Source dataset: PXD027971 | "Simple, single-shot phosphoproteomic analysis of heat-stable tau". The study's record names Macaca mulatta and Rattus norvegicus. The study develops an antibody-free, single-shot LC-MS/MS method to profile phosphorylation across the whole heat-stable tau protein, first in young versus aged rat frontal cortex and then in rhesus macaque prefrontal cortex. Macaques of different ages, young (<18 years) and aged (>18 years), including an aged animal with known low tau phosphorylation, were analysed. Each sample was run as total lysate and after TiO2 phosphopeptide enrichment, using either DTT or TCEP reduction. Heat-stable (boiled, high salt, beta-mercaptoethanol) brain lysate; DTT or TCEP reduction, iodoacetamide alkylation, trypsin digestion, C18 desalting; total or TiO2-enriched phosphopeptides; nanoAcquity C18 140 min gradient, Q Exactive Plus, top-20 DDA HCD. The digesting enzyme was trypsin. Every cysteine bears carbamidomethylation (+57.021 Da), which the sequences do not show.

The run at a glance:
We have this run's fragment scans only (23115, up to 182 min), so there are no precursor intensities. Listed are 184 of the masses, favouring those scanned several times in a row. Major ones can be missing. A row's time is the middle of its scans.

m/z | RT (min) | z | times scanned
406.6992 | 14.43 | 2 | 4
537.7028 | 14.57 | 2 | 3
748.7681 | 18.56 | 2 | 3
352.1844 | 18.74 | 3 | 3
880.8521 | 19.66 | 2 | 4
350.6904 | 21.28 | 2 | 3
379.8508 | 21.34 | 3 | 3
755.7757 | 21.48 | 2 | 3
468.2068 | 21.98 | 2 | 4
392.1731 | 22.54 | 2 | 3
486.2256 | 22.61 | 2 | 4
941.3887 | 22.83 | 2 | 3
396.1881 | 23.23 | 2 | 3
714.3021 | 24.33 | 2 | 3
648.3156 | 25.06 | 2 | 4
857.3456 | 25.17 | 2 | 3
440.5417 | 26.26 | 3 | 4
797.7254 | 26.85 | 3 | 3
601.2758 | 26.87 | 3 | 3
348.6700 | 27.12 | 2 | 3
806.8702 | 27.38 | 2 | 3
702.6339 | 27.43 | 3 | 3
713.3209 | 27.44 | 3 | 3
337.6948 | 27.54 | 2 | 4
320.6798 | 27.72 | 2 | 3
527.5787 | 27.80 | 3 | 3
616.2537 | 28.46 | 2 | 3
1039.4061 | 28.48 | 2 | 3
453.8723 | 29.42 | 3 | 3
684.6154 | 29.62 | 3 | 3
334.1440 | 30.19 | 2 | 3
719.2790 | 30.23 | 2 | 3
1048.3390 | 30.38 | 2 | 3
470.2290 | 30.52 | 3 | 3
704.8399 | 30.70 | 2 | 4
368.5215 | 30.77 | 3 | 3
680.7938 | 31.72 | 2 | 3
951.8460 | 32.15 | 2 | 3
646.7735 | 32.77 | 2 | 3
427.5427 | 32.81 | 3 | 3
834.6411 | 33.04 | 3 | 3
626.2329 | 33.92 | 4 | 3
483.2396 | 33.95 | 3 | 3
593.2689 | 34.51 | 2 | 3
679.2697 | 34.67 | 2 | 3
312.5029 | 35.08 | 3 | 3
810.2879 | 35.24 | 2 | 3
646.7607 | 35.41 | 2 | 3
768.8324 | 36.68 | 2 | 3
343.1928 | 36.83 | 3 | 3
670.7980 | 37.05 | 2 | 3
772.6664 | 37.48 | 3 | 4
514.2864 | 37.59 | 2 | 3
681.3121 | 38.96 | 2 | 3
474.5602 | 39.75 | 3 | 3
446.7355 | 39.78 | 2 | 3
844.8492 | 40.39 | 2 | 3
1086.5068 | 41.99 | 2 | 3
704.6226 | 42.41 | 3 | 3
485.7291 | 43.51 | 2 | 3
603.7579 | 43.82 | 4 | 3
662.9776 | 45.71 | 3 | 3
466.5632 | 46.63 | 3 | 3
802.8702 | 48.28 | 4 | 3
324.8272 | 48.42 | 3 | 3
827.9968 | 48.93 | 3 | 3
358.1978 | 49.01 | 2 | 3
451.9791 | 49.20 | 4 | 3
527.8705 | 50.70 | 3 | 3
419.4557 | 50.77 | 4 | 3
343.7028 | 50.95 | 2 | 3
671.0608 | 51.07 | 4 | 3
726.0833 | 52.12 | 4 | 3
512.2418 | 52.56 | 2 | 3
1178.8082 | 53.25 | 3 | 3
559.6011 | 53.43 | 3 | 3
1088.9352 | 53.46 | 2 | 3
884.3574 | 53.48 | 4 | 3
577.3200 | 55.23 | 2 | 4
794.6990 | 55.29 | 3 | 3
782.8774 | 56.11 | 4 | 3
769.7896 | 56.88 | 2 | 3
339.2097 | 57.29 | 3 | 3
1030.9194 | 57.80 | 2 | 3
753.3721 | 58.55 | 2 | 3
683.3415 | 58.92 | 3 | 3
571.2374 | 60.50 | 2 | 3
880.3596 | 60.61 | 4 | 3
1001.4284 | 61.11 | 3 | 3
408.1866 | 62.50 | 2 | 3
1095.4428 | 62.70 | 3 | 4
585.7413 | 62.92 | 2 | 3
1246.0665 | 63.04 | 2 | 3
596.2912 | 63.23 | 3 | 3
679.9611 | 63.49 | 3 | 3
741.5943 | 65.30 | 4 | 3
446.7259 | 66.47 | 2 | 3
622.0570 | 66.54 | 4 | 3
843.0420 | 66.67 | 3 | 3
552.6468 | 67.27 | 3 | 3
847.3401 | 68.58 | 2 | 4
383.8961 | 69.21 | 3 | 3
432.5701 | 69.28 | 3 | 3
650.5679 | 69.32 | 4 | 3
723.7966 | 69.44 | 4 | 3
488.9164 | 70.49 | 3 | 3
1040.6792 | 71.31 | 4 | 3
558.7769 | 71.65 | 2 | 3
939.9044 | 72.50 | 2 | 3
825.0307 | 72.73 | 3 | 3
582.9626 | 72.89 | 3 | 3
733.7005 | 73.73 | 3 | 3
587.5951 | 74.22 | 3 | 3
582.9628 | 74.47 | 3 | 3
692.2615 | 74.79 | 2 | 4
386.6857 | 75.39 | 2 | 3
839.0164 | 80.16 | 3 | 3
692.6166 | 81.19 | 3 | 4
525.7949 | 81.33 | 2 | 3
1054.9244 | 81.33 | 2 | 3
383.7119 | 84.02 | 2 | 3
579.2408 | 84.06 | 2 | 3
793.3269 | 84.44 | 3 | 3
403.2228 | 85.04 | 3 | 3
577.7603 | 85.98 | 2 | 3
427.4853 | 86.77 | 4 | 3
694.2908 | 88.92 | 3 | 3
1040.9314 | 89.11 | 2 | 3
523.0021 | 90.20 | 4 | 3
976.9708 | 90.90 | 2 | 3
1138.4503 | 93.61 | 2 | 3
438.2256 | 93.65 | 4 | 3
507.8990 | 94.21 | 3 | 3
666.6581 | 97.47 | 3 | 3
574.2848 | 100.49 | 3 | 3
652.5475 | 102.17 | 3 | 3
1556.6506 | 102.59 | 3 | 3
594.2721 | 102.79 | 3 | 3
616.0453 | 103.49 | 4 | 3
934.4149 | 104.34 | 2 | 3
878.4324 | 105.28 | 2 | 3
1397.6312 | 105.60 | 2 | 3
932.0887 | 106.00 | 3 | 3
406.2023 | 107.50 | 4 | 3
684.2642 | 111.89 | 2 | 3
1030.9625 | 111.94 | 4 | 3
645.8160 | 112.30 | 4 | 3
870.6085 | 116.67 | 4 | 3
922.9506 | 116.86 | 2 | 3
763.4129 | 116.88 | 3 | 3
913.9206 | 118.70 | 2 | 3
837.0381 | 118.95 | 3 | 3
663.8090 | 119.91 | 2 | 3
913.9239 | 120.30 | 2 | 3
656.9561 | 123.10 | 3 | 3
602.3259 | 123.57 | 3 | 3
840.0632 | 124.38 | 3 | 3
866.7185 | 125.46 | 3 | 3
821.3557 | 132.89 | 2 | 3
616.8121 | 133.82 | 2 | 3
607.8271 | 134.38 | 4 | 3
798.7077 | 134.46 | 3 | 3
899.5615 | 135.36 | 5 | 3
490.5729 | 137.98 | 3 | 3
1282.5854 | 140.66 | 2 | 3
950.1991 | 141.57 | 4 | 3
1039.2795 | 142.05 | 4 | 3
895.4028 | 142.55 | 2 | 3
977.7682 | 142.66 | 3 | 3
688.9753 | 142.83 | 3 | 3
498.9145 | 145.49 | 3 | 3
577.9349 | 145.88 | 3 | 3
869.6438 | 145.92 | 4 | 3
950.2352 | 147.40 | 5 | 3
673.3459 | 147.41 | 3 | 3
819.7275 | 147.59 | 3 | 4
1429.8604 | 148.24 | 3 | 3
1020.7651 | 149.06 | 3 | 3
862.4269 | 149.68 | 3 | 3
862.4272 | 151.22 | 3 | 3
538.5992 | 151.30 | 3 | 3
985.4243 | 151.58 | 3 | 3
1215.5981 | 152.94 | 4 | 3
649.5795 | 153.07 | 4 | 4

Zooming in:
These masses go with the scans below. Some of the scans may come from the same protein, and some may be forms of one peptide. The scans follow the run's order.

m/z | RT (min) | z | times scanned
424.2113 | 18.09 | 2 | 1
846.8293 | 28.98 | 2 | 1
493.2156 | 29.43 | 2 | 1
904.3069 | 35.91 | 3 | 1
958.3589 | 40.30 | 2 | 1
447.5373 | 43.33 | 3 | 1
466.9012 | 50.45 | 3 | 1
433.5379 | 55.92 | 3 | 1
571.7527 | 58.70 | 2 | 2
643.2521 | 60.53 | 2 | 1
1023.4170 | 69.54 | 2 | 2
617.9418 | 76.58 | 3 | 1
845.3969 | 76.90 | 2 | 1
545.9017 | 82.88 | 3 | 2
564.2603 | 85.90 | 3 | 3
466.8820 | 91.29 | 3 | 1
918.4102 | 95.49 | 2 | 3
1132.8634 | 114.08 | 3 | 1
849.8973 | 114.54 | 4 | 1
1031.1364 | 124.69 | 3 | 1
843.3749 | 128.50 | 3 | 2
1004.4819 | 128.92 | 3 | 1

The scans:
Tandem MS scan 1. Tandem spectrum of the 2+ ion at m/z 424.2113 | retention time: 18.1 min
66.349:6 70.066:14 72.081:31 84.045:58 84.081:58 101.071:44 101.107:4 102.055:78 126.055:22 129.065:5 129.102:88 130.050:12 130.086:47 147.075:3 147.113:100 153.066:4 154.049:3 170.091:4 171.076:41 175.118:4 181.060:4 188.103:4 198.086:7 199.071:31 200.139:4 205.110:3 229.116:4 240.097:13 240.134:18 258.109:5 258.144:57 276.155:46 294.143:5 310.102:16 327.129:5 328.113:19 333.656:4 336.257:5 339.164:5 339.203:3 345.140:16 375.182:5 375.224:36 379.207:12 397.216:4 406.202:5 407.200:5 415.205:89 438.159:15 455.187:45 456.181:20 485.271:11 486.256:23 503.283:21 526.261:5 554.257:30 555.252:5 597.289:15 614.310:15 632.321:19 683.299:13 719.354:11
Best hit: QSEQVEK [0.99]
Protein: Clathrin light chain (CLTB, H9FPR6)
Peak assignments: {"72.08": "immonium V", "84.05": "immonium E-H2O", "84.08": "immonium K-NH3", "101.07": "a1", "101.11": "immonium K", "102.06": "immonium E", "129.10": "y1-H2O", "130.09": "y1-NH3", "147.11": "y1", "188.10": "a2", "198.09": "b2-H2O", "199.07": "b2-NH3", "229.12": "int(VE)", "240.10": "int(EQ-H2O)", "258.11": "int(EQ)", "258.14": "y2-H2O", "276.16": "y2", "327.13": "b3-H2O", "328.11": "b3-NH3", "345.14": "b3", "375.22": "y3", "415.21": "parent-H2O++", "455.19": "b4-H2O", "485.27": "y4-H2O", "486.26": "y4-NH3", "503.28": "y4", "554.26": "b5-H2O", "614.31": "y5-H2O", "632.32": "y5", "683.30": "b6-H2O", "719.35": "y6"}

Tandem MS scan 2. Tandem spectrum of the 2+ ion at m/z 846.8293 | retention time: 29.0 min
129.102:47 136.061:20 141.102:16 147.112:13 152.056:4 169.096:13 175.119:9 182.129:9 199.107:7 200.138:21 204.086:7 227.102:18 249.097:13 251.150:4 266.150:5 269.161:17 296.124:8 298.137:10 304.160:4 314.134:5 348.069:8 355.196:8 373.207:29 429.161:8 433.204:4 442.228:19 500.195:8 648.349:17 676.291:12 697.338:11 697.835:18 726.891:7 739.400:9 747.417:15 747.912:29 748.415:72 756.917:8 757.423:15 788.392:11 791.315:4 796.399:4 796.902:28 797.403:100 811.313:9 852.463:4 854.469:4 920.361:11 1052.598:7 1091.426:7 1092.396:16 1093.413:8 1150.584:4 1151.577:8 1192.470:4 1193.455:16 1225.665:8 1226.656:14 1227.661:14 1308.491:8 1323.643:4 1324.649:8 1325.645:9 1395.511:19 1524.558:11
Best hit: APESDTGDEDQDQ[Deamidated]ER [0.95]
Protein: Erythrocyte membrane protein band 4.1 like 1 (EPB41L1, F6UAX5)
Peak assignments: {"141.10": "a2", "169.10": "b2", "175.12": "y1", "298.14": "b3", "304.16": "y2", "433.20": "y3", "500.20": "b5", "676.29": "y5", "791.32": "y6", "811.31": "y14++", "920.36": "y7", "1092.40": "y9", "1193.46": "y10", "1308.49": "y11", "1395.51": "y12", "1524.56": "y13"}

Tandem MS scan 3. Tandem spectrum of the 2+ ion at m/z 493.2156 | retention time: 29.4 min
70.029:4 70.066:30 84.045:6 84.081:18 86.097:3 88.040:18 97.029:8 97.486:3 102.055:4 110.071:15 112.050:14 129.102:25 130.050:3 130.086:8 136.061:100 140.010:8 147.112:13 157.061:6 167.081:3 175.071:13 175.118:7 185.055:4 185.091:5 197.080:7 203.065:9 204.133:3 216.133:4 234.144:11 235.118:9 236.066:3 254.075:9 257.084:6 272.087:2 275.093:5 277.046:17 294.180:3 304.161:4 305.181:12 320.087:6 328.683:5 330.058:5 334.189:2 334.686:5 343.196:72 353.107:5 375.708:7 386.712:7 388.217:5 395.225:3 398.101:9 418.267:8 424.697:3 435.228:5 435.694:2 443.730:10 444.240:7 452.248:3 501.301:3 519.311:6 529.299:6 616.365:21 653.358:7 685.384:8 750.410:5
Best hit: DSS[Phospho]PTLASK [0.99]
Protein: Signal induced proliferation associated 1 like 1 (SIPA1L1, G7MYK5)
Peak assignments: {"70.07": "immonium P", "84.08": "immonium K-NH3", "86.10": "immonium L/I", "88.04": "a1", "129.10": "y1-H2O", "130.09": "y1-NH3", "147.11": "y1", "175.07": "a2", "185.06": "b2-H2O", "203.07": "b2", "216.13": "y2-H2O", "234.14": "y2", "272.09": "b3-H3PO4", "305.18": "y3", "343.20": "y7-H3PO4++", "386.71": "y8-H3PO4++", "418.27": "y4", "501.30": "y5-H2O", "519.31": "y5", "616.37": "y6", "685.38": "y7-H3PO4"}

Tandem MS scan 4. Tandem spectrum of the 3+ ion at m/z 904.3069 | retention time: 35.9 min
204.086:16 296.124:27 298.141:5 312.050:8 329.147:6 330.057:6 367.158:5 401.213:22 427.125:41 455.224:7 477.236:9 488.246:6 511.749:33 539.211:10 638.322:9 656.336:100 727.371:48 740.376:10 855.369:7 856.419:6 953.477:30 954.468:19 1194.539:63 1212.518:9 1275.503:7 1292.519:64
Best hit: unidentified

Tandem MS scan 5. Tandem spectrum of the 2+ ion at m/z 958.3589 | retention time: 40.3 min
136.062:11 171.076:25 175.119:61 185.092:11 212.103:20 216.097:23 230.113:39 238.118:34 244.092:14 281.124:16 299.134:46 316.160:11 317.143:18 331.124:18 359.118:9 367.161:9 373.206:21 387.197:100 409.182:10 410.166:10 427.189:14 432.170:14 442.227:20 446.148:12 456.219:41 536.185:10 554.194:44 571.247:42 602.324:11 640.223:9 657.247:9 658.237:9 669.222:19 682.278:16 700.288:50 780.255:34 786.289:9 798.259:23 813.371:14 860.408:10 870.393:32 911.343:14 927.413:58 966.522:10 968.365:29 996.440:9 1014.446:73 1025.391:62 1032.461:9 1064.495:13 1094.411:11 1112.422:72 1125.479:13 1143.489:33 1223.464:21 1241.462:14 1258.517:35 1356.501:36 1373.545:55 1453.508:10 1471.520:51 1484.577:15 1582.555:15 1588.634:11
Best hit: GATSQDDESGGIEDS[Phospho]PDR [0.99]
Protein: Erythrocyte membrane protein band 4.1 like 1 (EPB41L1, F6UAX5)
Peak assignments: {"175.12": "y1", "212.10": "b3-H2O", "216.10": "int(SQ)", "230.11": "b3", "244.09": "int(QD)", "299.13": "b4-H2O", "317.14": "b4", "331.12": "int(SQD)", "359.12": "int(QDD)", "387.20": "y3", "427.19": "b5-H2O", "432.17": "int(TSQD)", "446.15": "int(SQDD)", "456.22": "y4-H3PO4", "536.19": "y4-H2O", "554.19": "y4", "571.25": "y5-H3PO4", "657.25": "b7-H2O", "669.22": "y5", "700.29": "y6-H3PO4", "780.26": "y6-H2O", "786.29": "b8-H2O", "798.26": "y6", "813.37": "y7-H3PO4", "870.39": "y8-H3PO4", "911.34": "y7", "927.41": "y9-H3PO4", "968.37": "y8", "1014.45": "y10-H3PO4", "1025.39": "y9", "1094.41": "y10-H2O", "1112.42": "y10", "1143.49": "y11-H3PO4", "1223.46": "y11-H2O", "1241.46": "y11", "1258.52": "y12-H3PO4", "1356.50": "y12", "1373.55": "y13-H3PO4", "1453.51": "y13-H2O", "1471.52": "y13", "1582.56": "y14-NH3", "1588.63": "y15-H3PO4"}

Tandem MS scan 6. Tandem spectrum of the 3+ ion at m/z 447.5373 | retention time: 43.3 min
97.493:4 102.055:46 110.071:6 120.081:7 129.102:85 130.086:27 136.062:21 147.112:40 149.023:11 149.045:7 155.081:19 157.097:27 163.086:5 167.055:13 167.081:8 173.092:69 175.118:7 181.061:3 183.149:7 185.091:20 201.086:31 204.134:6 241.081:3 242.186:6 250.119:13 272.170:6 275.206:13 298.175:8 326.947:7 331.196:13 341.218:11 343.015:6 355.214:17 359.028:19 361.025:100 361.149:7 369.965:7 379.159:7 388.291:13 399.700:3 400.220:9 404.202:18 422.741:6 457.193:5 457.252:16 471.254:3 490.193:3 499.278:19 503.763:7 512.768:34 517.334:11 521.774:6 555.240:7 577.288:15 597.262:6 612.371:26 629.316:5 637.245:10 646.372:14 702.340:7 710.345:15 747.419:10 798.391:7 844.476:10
Best hit: AEES[Phospho]PTEELKK [0.99]
Protein: Erythrocyte membrane protein band 4.1 like 1 (EPB41L1, F6UAX5)
Peak assignments: {"102.06": "immonium E", "129.10": "y1-H2O", "130.09": "y1-NH3", "147.11": "y1", "173.09": "a2", "201.09": "b2", "275.21": "y2", "388.29": "y3", "422.74": "y7++", "457.19": "int(PTEE)", "457.25": "y8-H3PO4++", "517.33": "y4", "521.77": "y9-H3PO4++", "646.37": "y5", "747.42": "y6", "844.48": "y7"}

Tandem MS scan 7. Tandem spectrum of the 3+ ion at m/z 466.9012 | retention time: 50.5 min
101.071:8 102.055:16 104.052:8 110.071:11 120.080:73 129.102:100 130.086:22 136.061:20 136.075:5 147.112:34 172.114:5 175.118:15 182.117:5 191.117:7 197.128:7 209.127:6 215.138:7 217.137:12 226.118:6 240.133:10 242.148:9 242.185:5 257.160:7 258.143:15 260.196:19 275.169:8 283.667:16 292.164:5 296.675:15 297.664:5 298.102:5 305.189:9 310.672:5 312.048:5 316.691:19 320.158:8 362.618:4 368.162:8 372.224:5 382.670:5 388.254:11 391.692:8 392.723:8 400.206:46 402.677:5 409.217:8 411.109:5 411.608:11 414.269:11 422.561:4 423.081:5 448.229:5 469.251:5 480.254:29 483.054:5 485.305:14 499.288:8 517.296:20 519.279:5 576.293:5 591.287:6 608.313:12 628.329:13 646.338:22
Best hit: KKDTS[Phospho]LEELQK [0.60]; KKDT[Phospho]SLEELQK [0.40]
The doubt is over which residue is modified.
Protein: Stathmin (STMN3, F6V0C3)
Peak assignments for the first candidate: {"101.07": "immonium Q", "102.06": "immonium E", "129.10": "b2++", "130.09": "y1-NH3", "147.11": "y1", "257.16": "y2-H2O", "258.14": "y2-NH3", "275.17": "y2", "372.22": "b3", "388.25": "y3", "499.29": "y4-H2O", "517.30": "y4", "628.33": "y5-H2O", "646.34": "y5"}

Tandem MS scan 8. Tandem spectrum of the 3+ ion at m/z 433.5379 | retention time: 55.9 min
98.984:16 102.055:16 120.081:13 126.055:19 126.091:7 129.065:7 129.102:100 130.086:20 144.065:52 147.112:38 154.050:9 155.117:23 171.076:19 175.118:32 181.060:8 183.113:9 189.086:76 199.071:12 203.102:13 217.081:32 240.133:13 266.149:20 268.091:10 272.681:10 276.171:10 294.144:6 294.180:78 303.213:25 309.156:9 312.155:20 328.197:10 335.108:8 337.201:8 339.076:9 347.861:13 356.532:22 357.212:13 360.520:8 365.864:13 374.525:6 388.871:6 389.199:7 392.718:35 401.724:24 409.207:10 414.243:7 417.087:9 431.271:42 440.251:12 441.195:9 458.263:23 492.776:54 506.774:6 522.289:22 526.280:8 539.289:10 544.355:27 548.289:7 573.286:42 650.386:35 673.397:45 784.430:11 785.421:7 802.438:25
Best hit: DTS[Phospho]LEELQKR [0.98]
Protein: Stathmin (STMN3, F6V0C3)
Peak assignments: {"102.06": "immonium E", "175.12": "y1", "189.09": "a2", "199.07": "b2-H2O", "217.08": "b2", "272.68": "y4++", "303.21": "y2", "328.20": "y5-H2O++", "337.20": "y5++", "392.72": "y6-H2O++", "401.72": "y6++", "414.24": "y3-NH3", "431.27": "y3", "458.26": "y7++", "492.78": "y8-H3PO4++", "544.36": "y4", "673.40": "y5", "784.43": "y6-H2O", "802.44": "y6"}

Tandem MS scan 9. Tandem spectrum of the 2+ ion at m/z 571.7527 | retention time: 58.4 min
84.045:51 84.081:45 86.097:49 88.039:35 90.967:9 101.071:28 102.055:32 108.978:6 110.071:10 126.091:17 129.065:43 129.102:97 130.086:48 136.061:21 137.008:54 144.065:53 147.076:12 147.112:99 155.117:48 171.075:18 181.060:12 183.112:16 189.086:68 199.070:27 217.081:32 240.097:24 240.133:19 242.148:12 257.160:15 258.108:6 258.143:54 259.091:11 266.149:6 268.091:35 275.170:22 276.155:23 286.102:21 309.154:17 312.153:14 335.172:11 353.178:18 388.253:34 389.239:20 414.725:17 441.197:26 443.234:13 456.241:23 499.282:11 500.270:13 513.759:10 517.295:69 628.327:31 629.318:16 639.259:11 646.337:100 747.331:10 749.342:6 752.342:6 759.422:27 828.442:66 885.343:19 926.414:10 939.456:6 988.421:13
Relative to scan 8, the neutral mass is about 156.10 Da lighter. Shared peaks include scan 8's b2. Shifted by that mass: that scan's y2 to 147.11 (y1 here), y3 to 275.17 (y2 here), y4 to 388.25 (y3 here), y5 to 517.30 (y4 here), y6 to 646.34 (y5 here).
Best hit: DTS[Phospho]LEELQK [0.99]
Protein: Stathmin (STMN3, F6V0C3)
Peak assignments: {"84.05": "immonium E-H2O", "84.08": "immonium K-NH3", "86.10": "immonium L/I", "88.04": "a1", "101.07": "immonium Q", "102.06": "immonium E", "129.10": "y1-H2O", "130.09": "y1-NH3", "147.11": "y1", "189.09": "a2", "199.07": "b2-H2O", "217.08": "b2", "242.15": "int(LQ)", "257.16": "y2-H2O", "258.14": "y2-NH3", "259.09": "int(EE)", "275.17": "y2", "286.10": "b3-H3PO4", "388.25": "y3", "414.73": "y7-H3PO4++", "499.28": "y4-H2O", "500.27": "y4-NH3", "517.30": "y4", "628.33": "y5-H2O", "646.34": "y5", "759.42": "y6", "828.44": "y7-H3PO4", "926.41": "y7"}

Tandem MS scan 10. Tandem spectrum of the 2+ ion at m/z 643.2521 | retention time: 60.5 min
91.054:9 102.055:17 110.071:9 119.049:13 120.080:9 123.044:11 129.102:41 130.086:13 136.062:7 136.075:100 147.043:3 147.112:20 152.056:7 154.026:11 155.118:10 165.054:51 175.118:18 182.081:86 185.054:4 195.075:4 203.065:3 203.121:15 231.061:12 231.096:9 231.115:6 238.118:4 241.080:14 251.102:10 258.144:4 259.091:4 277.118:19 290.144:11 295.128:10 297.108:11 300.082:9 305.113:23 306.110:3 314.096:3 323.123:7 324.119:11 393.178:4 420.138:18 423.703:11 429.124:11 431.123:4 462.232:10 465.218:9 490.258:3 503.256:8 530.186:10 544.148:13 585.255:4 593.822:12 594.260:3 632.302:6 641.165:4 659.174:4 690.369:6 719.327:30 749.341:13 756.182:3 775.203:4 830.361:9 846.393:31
Best hit: EET[Phospho]PGTEWEK [0.99]
Protein: Clathrin light chain (CLTB, H9FPR6)
Peak assignments: {"102.06": "a1", "129.10": "y1-H2O", "130.09": "y1-NH3", "147.11": "y1", "231.10": "a2", "241.08": "b2-H2O", "258.14": "y2-H2O", "259.09": "b2", "423.70": "y7++", "462.23": "y3", "465.22": "y8-H3PO4++", "594.26": "parent-H3PO4++", "749.34": "y6", "846.39": "y7"}

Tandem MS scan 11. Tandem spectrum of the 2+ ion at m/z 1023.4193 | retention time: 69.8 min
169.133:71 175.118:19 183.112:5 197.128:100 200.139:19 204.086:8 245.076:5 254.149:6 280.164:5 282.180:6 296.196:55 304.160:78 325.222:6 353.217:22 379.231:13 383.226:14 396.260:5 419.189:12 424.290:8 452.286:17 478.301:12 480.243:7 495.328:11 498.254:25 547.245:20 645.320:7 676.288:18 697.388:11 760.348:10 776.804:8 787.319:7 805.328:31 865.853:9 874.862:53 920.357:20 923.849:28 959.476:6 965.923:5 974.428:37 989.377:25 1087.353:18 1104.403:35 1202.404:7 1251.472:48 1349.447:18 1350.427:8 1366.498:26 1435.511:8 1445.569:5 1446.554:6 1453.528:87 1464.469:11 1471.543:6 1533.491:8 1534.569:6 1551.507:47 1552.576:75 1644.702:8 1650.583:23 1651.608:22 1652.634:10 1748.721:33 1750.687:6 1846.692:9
Best hit: AKPVVSDFDS[Phospho]DEEQDER [0.99]
Protein: SWI/SNF related, matrix associated, actin dependent regulator of chromatin, subfamily a, member 2 (SMARCA2, F7DUE0)
Peak assignments: {"169.13": "int(PV-CO)", "175.12": "y1", "183.11": "b2-NH3", "197.13": "int(PV)", "200.14": "b2", "245.08": "int(DE)", "280.16": "b3-NH3", "296.20": "int(PVV)", "304.16": "y2", "325.22": "int(KPV)", "379.23": "b4-NH3", "383.23": "int(PVVS)", "396.26": "b4", "419.19": "y3", "424.29": "int(KPVV)", "478.30": "b5-NH3", "480.24": "b9++", "495.33": "b5", "498.25": "int(PVVSD)", "547.25": "y4", "645.32": "int(PVVSDF)", "676.29": "y5", "697.39": "b7", "776.80": "y13-H3PO4++", "787.32": "y6-H2O", "805.33": "y6", "874.86": "y15-H3PO4++", "920.36": "y7", "923.85": "y15++", "959.48": "b9", "974.43": "parent-H3PO4++", "989.38": "y8-H3PO4", "1087.35": "y8", "1104.40": "y9-H3PO4", "1251.47": "y10-H3PO4", "1349.45": "y10", "1366.50": "y11-H3PO4", "1453.53": "y12-H3PO4", "1464.47": "y11", "1533.49": "y12-H2O", "1551.51": "y12", "1644.70": "b15-H3PO4", "1650.58": "y13", "1748.72": "y15-H3PO4", "1846.69": "y15"}

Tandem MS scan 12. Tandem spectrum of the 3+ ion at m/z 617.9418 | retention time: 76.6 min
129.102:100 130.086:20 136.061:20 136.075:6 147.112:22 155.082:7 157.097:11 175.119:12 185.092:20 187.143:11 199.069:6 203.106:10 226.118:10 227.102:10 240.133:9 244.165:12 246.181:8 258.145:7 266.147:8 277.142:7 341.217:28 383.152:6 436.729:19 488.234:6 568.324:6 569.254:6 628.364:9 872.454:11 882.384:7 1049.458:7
Best hit: SPSDLS[Phospho]PESPM[Oxidation]LSSPPK [0.75]; SPSDLSPES[Phospho]PM[Oxidation]LSSPPK [0.15]; SPS[Phospho]DLSPESPM[Oxidation]LSSPPK [0.10]
The doubt is over which residue is modified.
Protein: Stathmin (STMN3, F6V0C3)
Peak assignments for the first candidate: {"129.10": "y1-H2O", "130.09": "y1-NH3", "147.11": "y1", "157.10": "a2", "185.09": "b2", "227.10": "int(PE)", "244.17": "y2", "258.15": "y5++", "341.22": "y3", "436.73": "y8++", "569.25": "b6-H3PO4", "628.36": "y6", "872.45": "y8", "882.38": "b9-H3PO4"}

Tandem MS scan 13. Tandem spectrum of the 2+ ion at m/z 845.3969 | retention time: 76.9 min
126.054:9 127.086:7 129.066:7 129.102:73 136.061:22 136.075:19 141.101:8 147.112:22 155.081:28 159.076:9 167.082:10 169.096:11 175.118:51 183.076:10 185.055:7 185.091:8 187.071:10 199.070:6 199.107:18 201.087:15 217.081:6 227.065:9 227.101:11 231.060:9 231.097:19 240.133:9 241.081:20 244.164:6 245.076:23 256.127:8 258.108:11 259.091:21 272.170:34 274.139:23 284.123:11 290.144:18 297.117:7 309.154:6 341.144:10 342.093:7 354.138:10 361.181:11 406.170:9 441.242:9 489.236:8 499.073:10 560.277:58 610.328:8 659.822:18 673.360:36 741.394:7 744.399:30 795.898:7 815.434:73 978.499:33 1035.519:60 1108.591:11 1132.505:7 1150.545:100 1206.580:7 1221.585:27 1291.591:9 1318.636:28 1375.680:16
Best hit: EANGPADGYAAIAQADR [0.99]
Protein: Clathrin light chain (CLTB, H9FPR6)
Peak assignments: {"127.09": "int(GP-CO)", "136.08": "immonium Y", "141.10": "int(PA-CO)", "155.08": "int(GP)", "159.08": "int(AD-CO)", "169.10": "int(PA)", "175.12": "y1", "183.08": "b2-H2O", "187.07": "int(AD)", "201.09": "b2", "284.12": "int(PAD)", "290.14": "y2", "297.12": "b3-H2O", "341.14": "int(GPAD)", "354.14": "b4-H2O", "361.18": "y3", "489.24": "y4", "560.28": "y5", "659.82": "y13++", "673.36": "y6", "744.40": "y7", "815.43": "y8", "978.50": "y9", "1035.52": "y10", "1150.55": "y11", "1221.59": "y12", "1318.64": "y13"}

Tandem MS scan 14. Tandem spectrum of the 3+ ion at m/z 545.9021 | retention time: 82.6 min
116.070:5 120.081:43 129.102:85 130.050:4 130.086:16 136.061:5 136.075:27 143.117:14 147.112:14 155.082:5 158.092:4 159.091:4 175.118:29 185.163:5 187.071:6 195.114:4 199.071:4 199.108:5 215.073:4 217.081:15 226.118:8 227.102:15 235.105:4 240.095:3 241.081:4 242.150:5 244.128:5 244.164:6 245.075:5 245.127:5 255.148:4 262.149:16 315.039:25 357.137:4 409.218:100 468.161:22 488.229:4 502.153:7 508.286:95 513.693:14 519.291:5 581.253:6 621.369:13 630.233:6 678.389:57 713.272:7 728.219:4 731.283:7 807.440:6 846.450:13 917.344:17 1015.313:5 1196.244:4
Best hit: DKSDS[Phospho]DTEGLVFSR [0.50]; DKS[Phospho]DSDTEGLVFSR [0.40]; DKSDSDT[Phospho]EGLVFSR [0.05]
The doubt is over which residue is modified.
Protein: Erythrocyte membrane protein band 4.1 like 1 (EPB41L1, F6UAX5)
Peak assignments for the first candidate: {"120.08": "immonium F", "158.09": "y1-NH3", "175.12": "y1", "187.07": "int(EG)", "199.07": "int(DT-H2O)", "217.08": "int(DT)", "226.12": "b2-H2O", "227.10": "b2-NH3", "235.11": "int(FS)", "244.13": "b2", "245.13": "y2-NH3", "262.15": "y2", "409.22": "y3", "508.29": "y4", "621.37": "y5", "630.23": "b6-H3PO4", "678.39": "y6", "728.22": "b6", "731.28": "b13++", "807.44": "y7", "917.34": "b9-H3PO4", "1015.31": "b9"}

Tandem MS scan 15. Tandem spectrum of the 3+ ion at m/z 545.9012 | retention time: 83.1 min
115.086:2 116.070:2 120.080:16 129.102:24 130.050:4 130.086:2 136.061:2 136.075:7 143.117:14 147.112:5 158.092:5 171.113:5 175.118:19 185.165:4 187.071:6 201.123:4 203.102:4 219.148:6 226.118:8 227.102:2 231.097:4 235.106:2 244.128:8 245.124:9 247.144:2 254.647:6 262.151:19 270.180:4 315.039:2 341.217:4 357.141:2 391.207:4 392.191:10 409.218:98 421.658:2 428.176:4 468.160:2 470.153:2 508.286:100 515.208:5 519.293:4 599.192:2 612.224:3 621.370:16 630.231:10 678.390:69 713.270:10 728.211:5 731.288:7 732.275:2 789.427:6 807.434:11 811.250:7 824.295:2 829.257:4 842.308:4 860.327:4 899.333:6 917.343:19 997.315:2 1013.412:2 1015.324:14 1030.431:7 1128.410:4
Best hit: DKS[Phospho]DSDTEGLVFSR [0.60]; DKSDS[Phospho]DTEGLVFSR [0.30]; KDS[Phospho]DSDTEGLVFSR [0.05]
Protein: Erythrocyte membrane protein band 4.1 like 1 (EPB41L1, F6UAX5)
Peak assignments for the first candidate: {"120.08": "immonium F", "143.12": "int(GL-CO)", "158.09": "y1-NH3", "171.11": "int(GL)", "175.12": "y1", "187.07": "int(EG)", "203.10": "int(TE-CO)", "219.15": "int(VF-CO)", "226.12": "b2-H2O", "227.10": "b2-NH3", "231.10": "int(TE)", "235.11": "int(FS)", "244.13": "b2", "245.12": "y2-NH3", "247.14": "int(VF)", "254.65": "y4++", "262.15": "y2", "270.18": "int(GLV)", "391.21": "y3-H2O", "392.19": "y3-NH3", "409.22": "y3", "428.18": "b4-H3PO4", "508.29": "y4", "515.21": "b5-H3PO4", "621.37": "y5", "630.23": "b6-H3PO4", "678.39": "y6", "728.21": "b6", "731.29": "b13++", "789.43": "y7-H2O", "807.43": "y7", "811.25": "b7-H2O", "829.26": "b7", "860.33": "b8-H3PO4", "917.34": "b9-H3PO4", "997.32": "b9-H2O", "1015.32": "b9", "1030.43": "b10-H3PO4", "1128.41": "b10"}

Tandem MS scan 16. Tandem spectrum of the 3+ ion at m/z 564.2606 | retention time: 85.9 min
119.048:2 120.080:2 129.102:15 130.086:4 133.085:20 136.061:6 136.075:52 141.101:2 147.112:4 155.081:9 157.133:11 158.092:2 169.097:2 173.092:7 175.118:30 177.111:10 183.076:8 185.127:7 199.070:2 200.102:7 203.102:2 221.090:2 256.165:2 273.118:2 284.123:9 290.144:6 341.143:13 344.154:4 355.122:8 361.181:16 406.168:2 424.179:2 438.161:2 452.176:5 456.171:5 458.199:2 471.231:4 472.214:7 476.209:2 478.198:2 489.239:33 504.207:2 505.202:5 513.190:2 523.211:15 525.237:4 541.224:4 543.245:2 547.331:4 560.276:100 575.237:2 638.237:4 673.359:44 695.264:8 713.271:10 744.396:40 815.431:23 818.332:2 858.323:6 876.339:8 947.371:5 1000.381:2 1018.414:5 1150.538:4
Against scan 13, the neutral mass is about 0.98 Da heavier. The peaks in common include that scan's y2, y3, y4, y5, y6, y7, y8 and y11.
Best hit: EAN[Deamidated]GPADGYAAIAQADR [0.98]
Protein: Clathrin light chain (CLTB, H9FPR6)
Peak assignments: {"136.08": "immonium Y", "141.10": "int(PA-CO)", "155.08": "int(GP)", "157.13": "int(AI-CO)", "158.09": "y1-NH3", "169.10": "int(PA)", "173.09": "a2", "175.12": "y1", "183.08": "b2-H2O", "185.13": "int(AI)", "200.10": "int(AQ)", "221.09": "int(GY)", "256.17": "int(AAI)", "273.12": "y2-NH3", "284.12": "int(PAD)", "290.14": "y2", "341.14": "int(AN[Deamidated]GP)", "344.15": "y3-NH3", "355.12": "b4-H2O", "361.18": "y3", "452.18": "b5-H2O", "471.23": "y4-H2O", "472.21": "y4-NH3", "489.24": "y4", "504.21": "int(PADGY)", "523.21": "b6-H2O", "541.22": "b6", "543.25": "y5-NH3", "560.28": "y5", "638.24": "b7-H2O", "673.36": "y6", "695.26": "b8-H2O", "713.27": "b8", "744.40": "y7", "815.43": "y8", "858.32": "b9-H2O", "876.34": "b9", "947.37": "b10", "1018.41": "b11", "1150.54": "y11"}

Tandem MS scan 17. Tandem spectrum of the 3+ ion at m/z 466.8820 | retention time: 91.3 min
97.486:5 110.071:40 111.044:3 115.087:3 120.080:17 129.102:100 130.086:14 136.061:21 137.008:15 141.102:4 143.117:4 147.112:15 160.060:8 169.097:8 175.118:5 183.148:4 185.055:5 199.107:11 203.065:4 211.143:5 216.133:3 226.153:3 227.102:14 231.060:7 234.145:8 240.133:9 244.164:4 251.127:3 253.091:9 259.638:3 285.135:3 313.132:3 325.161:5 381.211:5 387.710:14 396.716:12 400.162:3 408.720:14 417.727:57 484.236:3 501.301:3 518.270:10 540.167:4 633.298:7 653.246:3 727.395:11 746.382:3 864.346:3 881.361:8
Best hit: DDDHGILDHFSK [0.99]
Protein: PALM2 and AKAP2 fusion (PALM2AKAP2, F7C0F7)
Peak assignments: {"110.07": "immonium H", "120.08": "immonium F", "129.10": "y1-H2O", "130.09": "y1-NH3", "147.11": "y1", "203.07": "a2", "216.13": "y2-H2O", "231.06": "b2", "234.15": "y2", "251.13": "y4-NH3++", "259.64": "y4++", "381.21": "y3", "400.16": "int(DHF)", "518.27": "y4", "540.17": "b5", "633.30": "y5", "653.25": "b6", "746.38": "y6", "881.36": "b8"}

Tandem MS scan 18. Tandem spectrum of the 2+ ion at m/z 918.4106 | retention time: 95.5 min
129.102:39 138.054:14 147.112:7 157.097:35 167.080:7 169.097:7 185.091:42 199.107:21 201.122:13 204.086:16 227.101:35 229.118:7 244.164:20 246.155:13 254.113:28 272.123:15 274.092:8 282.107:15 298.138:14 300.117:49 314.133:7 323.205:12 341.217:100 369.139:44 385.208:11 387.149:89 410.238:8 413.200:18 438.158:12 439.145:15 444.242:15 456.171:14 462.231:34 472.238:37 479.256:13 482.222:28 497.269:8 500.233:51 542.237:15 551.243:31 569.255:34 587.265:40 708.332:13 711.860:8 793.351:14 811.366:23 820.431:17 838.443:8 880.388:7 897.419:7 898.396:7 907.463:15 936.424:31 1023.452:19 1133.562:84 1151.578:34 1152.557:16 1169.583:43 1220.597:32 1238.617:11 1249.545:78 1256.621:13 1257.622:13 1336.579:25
Best hit: SPSDLSPESPMLSS[Phospho]PPK [0.95]
Protein: Stathmin (STMN3, F6V0C3)
Peak assignments: {"129.10": "y1-H2O", "147.11": "y1", "157.10": "a2", "167.08": "b2-H2O", "185.09": "b2", "199.11": "int(PE-CO)", "201.12": "int(LS)", "227.10": "int(PE)", "229.12": "int(DL)", "244.16": "y2", "254.11": "b3-H2O", "272.12": "b3", "282.11": "int(PSD-H2O)", "300.12": "int(PSD)", "314.13": "int(SPE)", "323.21": "y3-H2O", "341.22": "y3", "369.14": "b4-H2O", "387.15": "b4", "410.24": "y4-H3PO4", "413.20": "int(PSDL)", "472.24": "a5", "482.22": "b5-H2O", "497.27": "y5-H3PO4", "500.23": "b5", "569.26": "b6-H2O", "587.27": "b6", "708.33": "y6", "838.44": "y8-H3PO4", "936.42": "y8", "1023.45": "y9", "1151.58": "y11-H3PO4", "1249.55": "y11", "1336.58": "y12"}

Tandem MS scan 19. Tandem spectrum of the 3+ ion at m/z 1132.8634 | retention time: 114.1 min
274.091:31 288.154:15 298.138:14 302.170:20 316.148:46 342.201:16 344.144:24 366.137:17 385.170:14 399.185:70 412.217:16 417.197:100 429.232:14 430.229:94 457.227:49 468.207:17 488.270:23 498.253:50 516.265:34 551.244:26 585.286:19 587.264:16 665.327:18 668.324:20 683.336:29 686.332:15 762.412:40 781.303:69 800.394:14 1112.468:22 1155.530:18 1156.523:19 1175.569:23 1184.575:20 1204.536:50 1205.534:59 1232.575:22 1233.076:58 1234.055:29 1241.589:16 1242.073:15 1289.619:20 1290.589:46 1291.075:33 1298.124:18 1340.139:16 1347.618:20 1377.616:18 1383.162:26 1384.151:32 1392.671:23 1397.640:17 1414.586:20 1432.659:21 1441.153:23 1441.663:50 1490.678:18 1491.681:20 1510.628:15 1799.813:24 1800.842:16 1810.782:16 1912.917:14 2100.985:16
Best hit: TVTDVSTIDGNAAELVSGRPVSDTTEPSS[Phospho]PEGK [0.80]; TVTDVSTIDGNAAELVSGRPVSDTTEPS[Phospho]SPEGK [0.10]
The doubt is over which residue is modified.
Protein: PALM2 and AKAP2 fusion (PALM2AKAP2, F7C0F7)
Peak assignments for the first candidate: {"288.15": "int(VST)", "302.17": "b3", "316.15": "y3-NH3", "342.20": "int(ELV)", "399.19": "b4-H2O", "412.22": "y4-H2O", "417.20": "b4", "429.23": "int(ELVS)", "430.23": "y4", "488.27": "a5", "498.25": "b5-H2O", "516.27": "b5", "585.29": "b6-H2O", "683.34": "y7-H3PO4", "686.33": "b7-H2O", "781.30": "y7", "1184.58": "b24-H2O++", "1204.54": "y23++", "1233.08": "y24++", "1241.59": "y25-H3PO4++", "1290.59": "y25++", "1298.12": "y26-H3PO4++", "1397.64": "y27++", "1432.66": "y28-NH3++", "1441.15": "y28++", "1441.66": "y28++ isotope", "1490.68": "y29++", "1510.63": "y14", "1810.78": "y17"}

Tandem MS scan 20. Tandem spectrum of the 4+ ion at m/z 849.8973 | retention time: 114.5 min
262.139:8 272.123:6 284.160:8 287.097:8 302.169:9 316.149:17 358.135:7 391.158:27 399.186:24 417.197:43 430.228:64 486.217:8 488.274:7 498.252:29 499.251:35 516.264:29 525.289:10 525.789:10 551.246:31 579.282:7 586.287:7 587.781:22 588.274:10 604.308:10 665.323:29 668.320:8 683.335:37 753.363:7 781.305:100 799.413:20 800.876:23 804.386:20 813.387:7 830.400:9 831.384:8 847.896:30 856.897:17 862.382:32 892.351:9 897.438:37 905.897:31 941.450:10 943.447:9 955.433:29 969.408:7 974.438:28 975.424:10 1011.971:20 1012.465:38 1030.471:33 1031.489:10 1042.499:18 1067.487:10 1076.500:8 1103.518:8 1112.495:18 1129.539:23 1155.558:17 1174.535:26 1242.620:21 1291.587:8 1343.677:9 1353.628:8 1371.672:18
Best hit: TVTDVSTIDGNAAELVSGRPVSDTTEPSS[Phospho]PEGK [0.85]
Protein: PALM2 and AKAP2 fusion (PALM2AKAP2, F7C0F7)
Peak assignments: {"272.12": "int(AAE)", "284.16": "b3-H2O", "287.10": "int(DGN)", "302.17": "b3", "316.15": "y3-NH3", "358.14": "int(DGNA)", "391.16": "y7++", "399.19": "b4-H2O", "417.20": "b4", "430.23": "y4", "488.27": "a5", "498.25": "b5-H2O", "499.25": "y5-H3PO4", "516.26": "b5", "586.29": "y6-H3PO4", "683.34": "y7-H3PO4", "781.31": "y7", "799.41": "b8-H2O", "813.39": "y16-H3PO4++", "856.90": "y17-H3PO4++", "862.38": "y16++", "892.35": "y8-H2O", "905.90": "y17++", "955.43": "y18++", "1011.97": "y19++", "1012.47": "y19++ isotope", "1067.49": "y20-H2O++", "1076.50": "y20++", "1103.52": "b11", "1155.56": "y23-H3PO4++"}

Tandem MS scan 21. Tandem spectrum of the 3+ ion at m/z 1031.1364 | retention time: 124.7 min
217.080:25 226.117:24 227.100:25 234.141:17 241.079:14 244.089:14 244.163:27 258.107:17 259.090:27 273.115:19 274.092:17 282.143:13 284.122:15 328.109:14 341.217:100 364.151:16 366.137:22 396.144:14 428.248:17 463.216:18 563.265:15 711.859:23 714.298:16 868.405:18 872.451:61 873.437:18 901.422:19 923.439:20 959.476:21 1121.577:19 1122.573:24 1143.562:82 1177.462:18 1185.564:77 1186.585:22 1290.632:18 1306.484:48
Best hit: ASGQSFEVILKS[Phospho]PSDLS[Phospho]PESPM[Oxidation]LSSPPK [0.15]; ASGQS[Phospho]FEVILKSPSDLS[Phospho]PESPM[Oxidation]LSSPPK [0.15]; AS[Phospho]GQSFEVILKSPSDLS[Phospho]PESPM[Oxidation]LSSPPK [0.10]; ASGQS[Phospho]FEVILKS[Phospho]PSDLSPESPM[Oxidation]LSSPPK [0.05]
The doubt is over which residue is modified.
Protein: Stathmin (STMN3, F6V0C3), if the peptide is right
Peak assignments for the first candidate: {"244.16": "y2", "273.12": "int(SGQ)", "282.14": "int(SPP)", "341.22": "y3", "428.25": "y4", "463.22": "int(SFEV)", "872.45": "y8", "901.42": "b9-H2O", "959.48": "y9", "1121.58": "y11-CH4SO", "1122.57": "y11-CH4SO isotope", "1185.56": "y11"}

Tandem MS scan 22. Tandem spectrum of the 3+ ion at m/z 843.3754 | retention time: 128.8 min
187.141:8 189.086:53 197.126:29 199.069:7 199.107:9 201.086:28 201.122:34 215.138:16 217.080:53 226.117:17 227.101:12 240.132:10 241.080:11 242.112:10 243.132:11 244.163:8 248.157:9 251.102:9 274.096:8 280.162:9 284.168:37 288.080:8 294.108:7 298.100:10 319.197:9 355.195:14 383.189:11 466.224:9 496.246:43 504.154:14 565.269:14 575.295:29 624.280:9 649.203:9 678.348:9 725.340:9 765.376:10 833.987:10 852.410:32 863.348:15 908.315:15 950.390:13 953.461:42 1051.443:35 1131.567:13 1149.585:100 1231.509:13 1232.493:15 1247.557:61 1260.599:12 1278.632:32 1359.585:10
Best hit: SEGDDYSATLLEPVTSSLS[Phospho]PDHK [0.99]
Protein: PALM2 and AKAP2 fusion (PALM2AKAP2, F7C0F7)
Peak assignments: {"187.14": "int(TL-CO)", "189.09": "a2", "197.13": "int(PV)", "199.07": "b2-H2O", "199.11": "int(EP-CO)", "201.12": "int(VT)", "215.14": "int(TL)", "217.08": "b2", "227.10": "int(EP)", "243.13": "int(LE)", "251.10": "int(YS)", "284.17": "y2", "288.08": "int(GDD)", "496.25": "y4", "504.15": "b5", "565.27": "y5-H3PO4", "575.30": "y11-H3PO4++", "624.28": "y11++", "649.20": "b6-H2O", "678.35": "y6-H3PO4", "765.38": "y7-H3PO4", "852.41": "y15++", "908.32": "b9-H2O", "950.39": "y8", "953.46": "y9-H3PO4", "1051.44": "y9", "1149.59": "y11-H3PO4", "1247.56": "y11", "1278.63": "y12-H3PO4", "1359.59": "y12-NH3"}

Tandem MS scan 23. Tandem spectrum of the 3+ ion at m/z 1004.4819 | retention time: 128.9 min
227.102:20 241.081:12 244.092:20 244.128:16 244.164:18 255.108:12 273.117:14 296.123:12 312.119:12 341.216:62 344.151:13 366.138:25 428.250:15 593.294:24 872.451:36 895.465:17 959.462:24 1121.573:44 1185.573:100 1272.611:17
Best hit: ASGQSFEVILKS[Phospho]PSDLSPESPM[Oxidation]LSSPPK [0.60]; ASGQSFEVILKSPS[Phospho]DLSPESPM[Oxidation]LSSPPK [0.15]; ASGQS[Phospho]FEVILKSPSDLSPESPM[Oxidation]LSSPPK [0.05]
The doubt is over which residue is modified.
Protein: Stathmin (STMN3, F6V0C3), if the peptide is right
Peak assignments for the first candidate: {"227.10": "int(PE)", "244.16": "y2", "255.11": "int(SGQ-H2O)", "273.12": "int(SGQ)", "341.22": "y3", "344.15": "b4", "428.25": "y4", "593.29": "y11++", "872.45": "y8", "1121.57": "y11-CH4SO", "1185.57": "y11", "1272.61": "y12"}

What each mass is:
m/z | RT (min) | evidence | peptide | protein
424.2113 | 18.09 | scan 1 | QSEQVEK | CLTB
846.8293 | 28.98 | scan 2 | APESDTGDEDQDQ[Deamidated]ER | EPB41L1
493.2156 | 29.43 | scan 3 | DSS[Phospho]PTLASK | SIPA1L1
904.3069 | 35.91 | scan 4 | unlabelled | -
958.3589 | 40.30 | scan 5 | GATSQDDESGGIEDS[Phospho]PDR | EPB41L1
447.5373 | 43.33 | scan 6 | AEES[Phospho]PTEELKK | EPB41L1
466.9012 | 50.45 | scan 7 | KKDTS[Phospho]LEELQK (site uncertain) | STMN3
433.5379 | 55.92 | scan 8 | DTS[Phospho]LEELQKR | STMN3
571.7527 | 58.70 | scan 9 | DTS[Phospho]LEELQK | STMN3
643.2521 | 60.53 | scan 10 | EET[Phospho]PGTEWEK | CLTB
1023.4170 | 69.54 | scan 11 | AKPVVSDFDS[Phospho]DEEQDER | SMARCA2
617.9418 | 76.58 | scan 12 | SPSDLS[Phospho]PESPM[Oxidation]LSSPPK (site uncertain) | STMN3
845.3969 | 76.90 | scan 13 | EANGPADGYAAIAQADR | CLTB
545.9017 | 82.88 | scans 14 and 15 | DKS[Phospho]DSDTEGLVFSR (site uncertain) | EPB41L1
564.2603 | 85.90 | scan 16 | EAN[Deamidated]GPADGYAAIAQADR | CLTB
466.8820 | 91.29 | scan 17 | DDDHGILDHFSK | PALM2AKAP2
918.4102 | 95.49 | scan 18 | SPSDLSPESPMLSS[Phospho]PPK | STMN3
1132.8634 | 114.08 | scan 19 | TVTDVSTIDGNAAELVSGRPVSDTTEPSS[Phospho]PEGK (site uncertain) | PALM2AKAP2
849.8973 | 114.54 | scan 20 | TVTDVSTIDGNAAELVSGRPVSDTTEPSS[Phospho]PEGK | PALM2AKAP2
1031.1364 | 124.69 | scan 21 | ASGQSFEVILKS[Phospho]PSDLS[Phospho]PESPM[Oxidation]LSSPPK (only a guess) | STMN3, if the peptide is right
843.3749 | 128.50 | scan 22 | SEGDDYSATLLEPVTSSLS[Phospho]PDHK | PALM2AKAP2
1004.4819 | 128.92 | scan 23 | ASGQSFEVILKS[Phospho]PSDLSPESPM[Oxidation]LSSPPK (uncertain) | STMN3, if the peptide is right

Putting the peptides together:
- Scans 1, 10, 13 and 16: 3 peptides of Clathrin light chain (CLTB, H9FPR6). These scans cover residues 79-95, 143-149 and 185-194 of its 229 residues.
- Scans 2, 5, 6, 14 and 15: 4 peptides of Erythrocyte membrane protein band 4.1 like 1 (EPB41L1, F6UAX5). These scans cover residues 923-933, 1290-1304, 1361-1374 and 1379-1396 of its 1595 residues.
- Scans 7, 8, 9, 12 and 18: 4 peptides of Stathmin (STMN3, F6V0C3). These scans cover residues 64-92 of its 184 residues. Scans 21 and 23 may belong here too.
- Scans 17, 19, 20 and 22: 3 peptides of PALM2 and AKAP2 fusion (PALM2AKAP2, F7C0F7). These scans cover residues 355-387, 440-462 and 918-929 of its 1328 residues.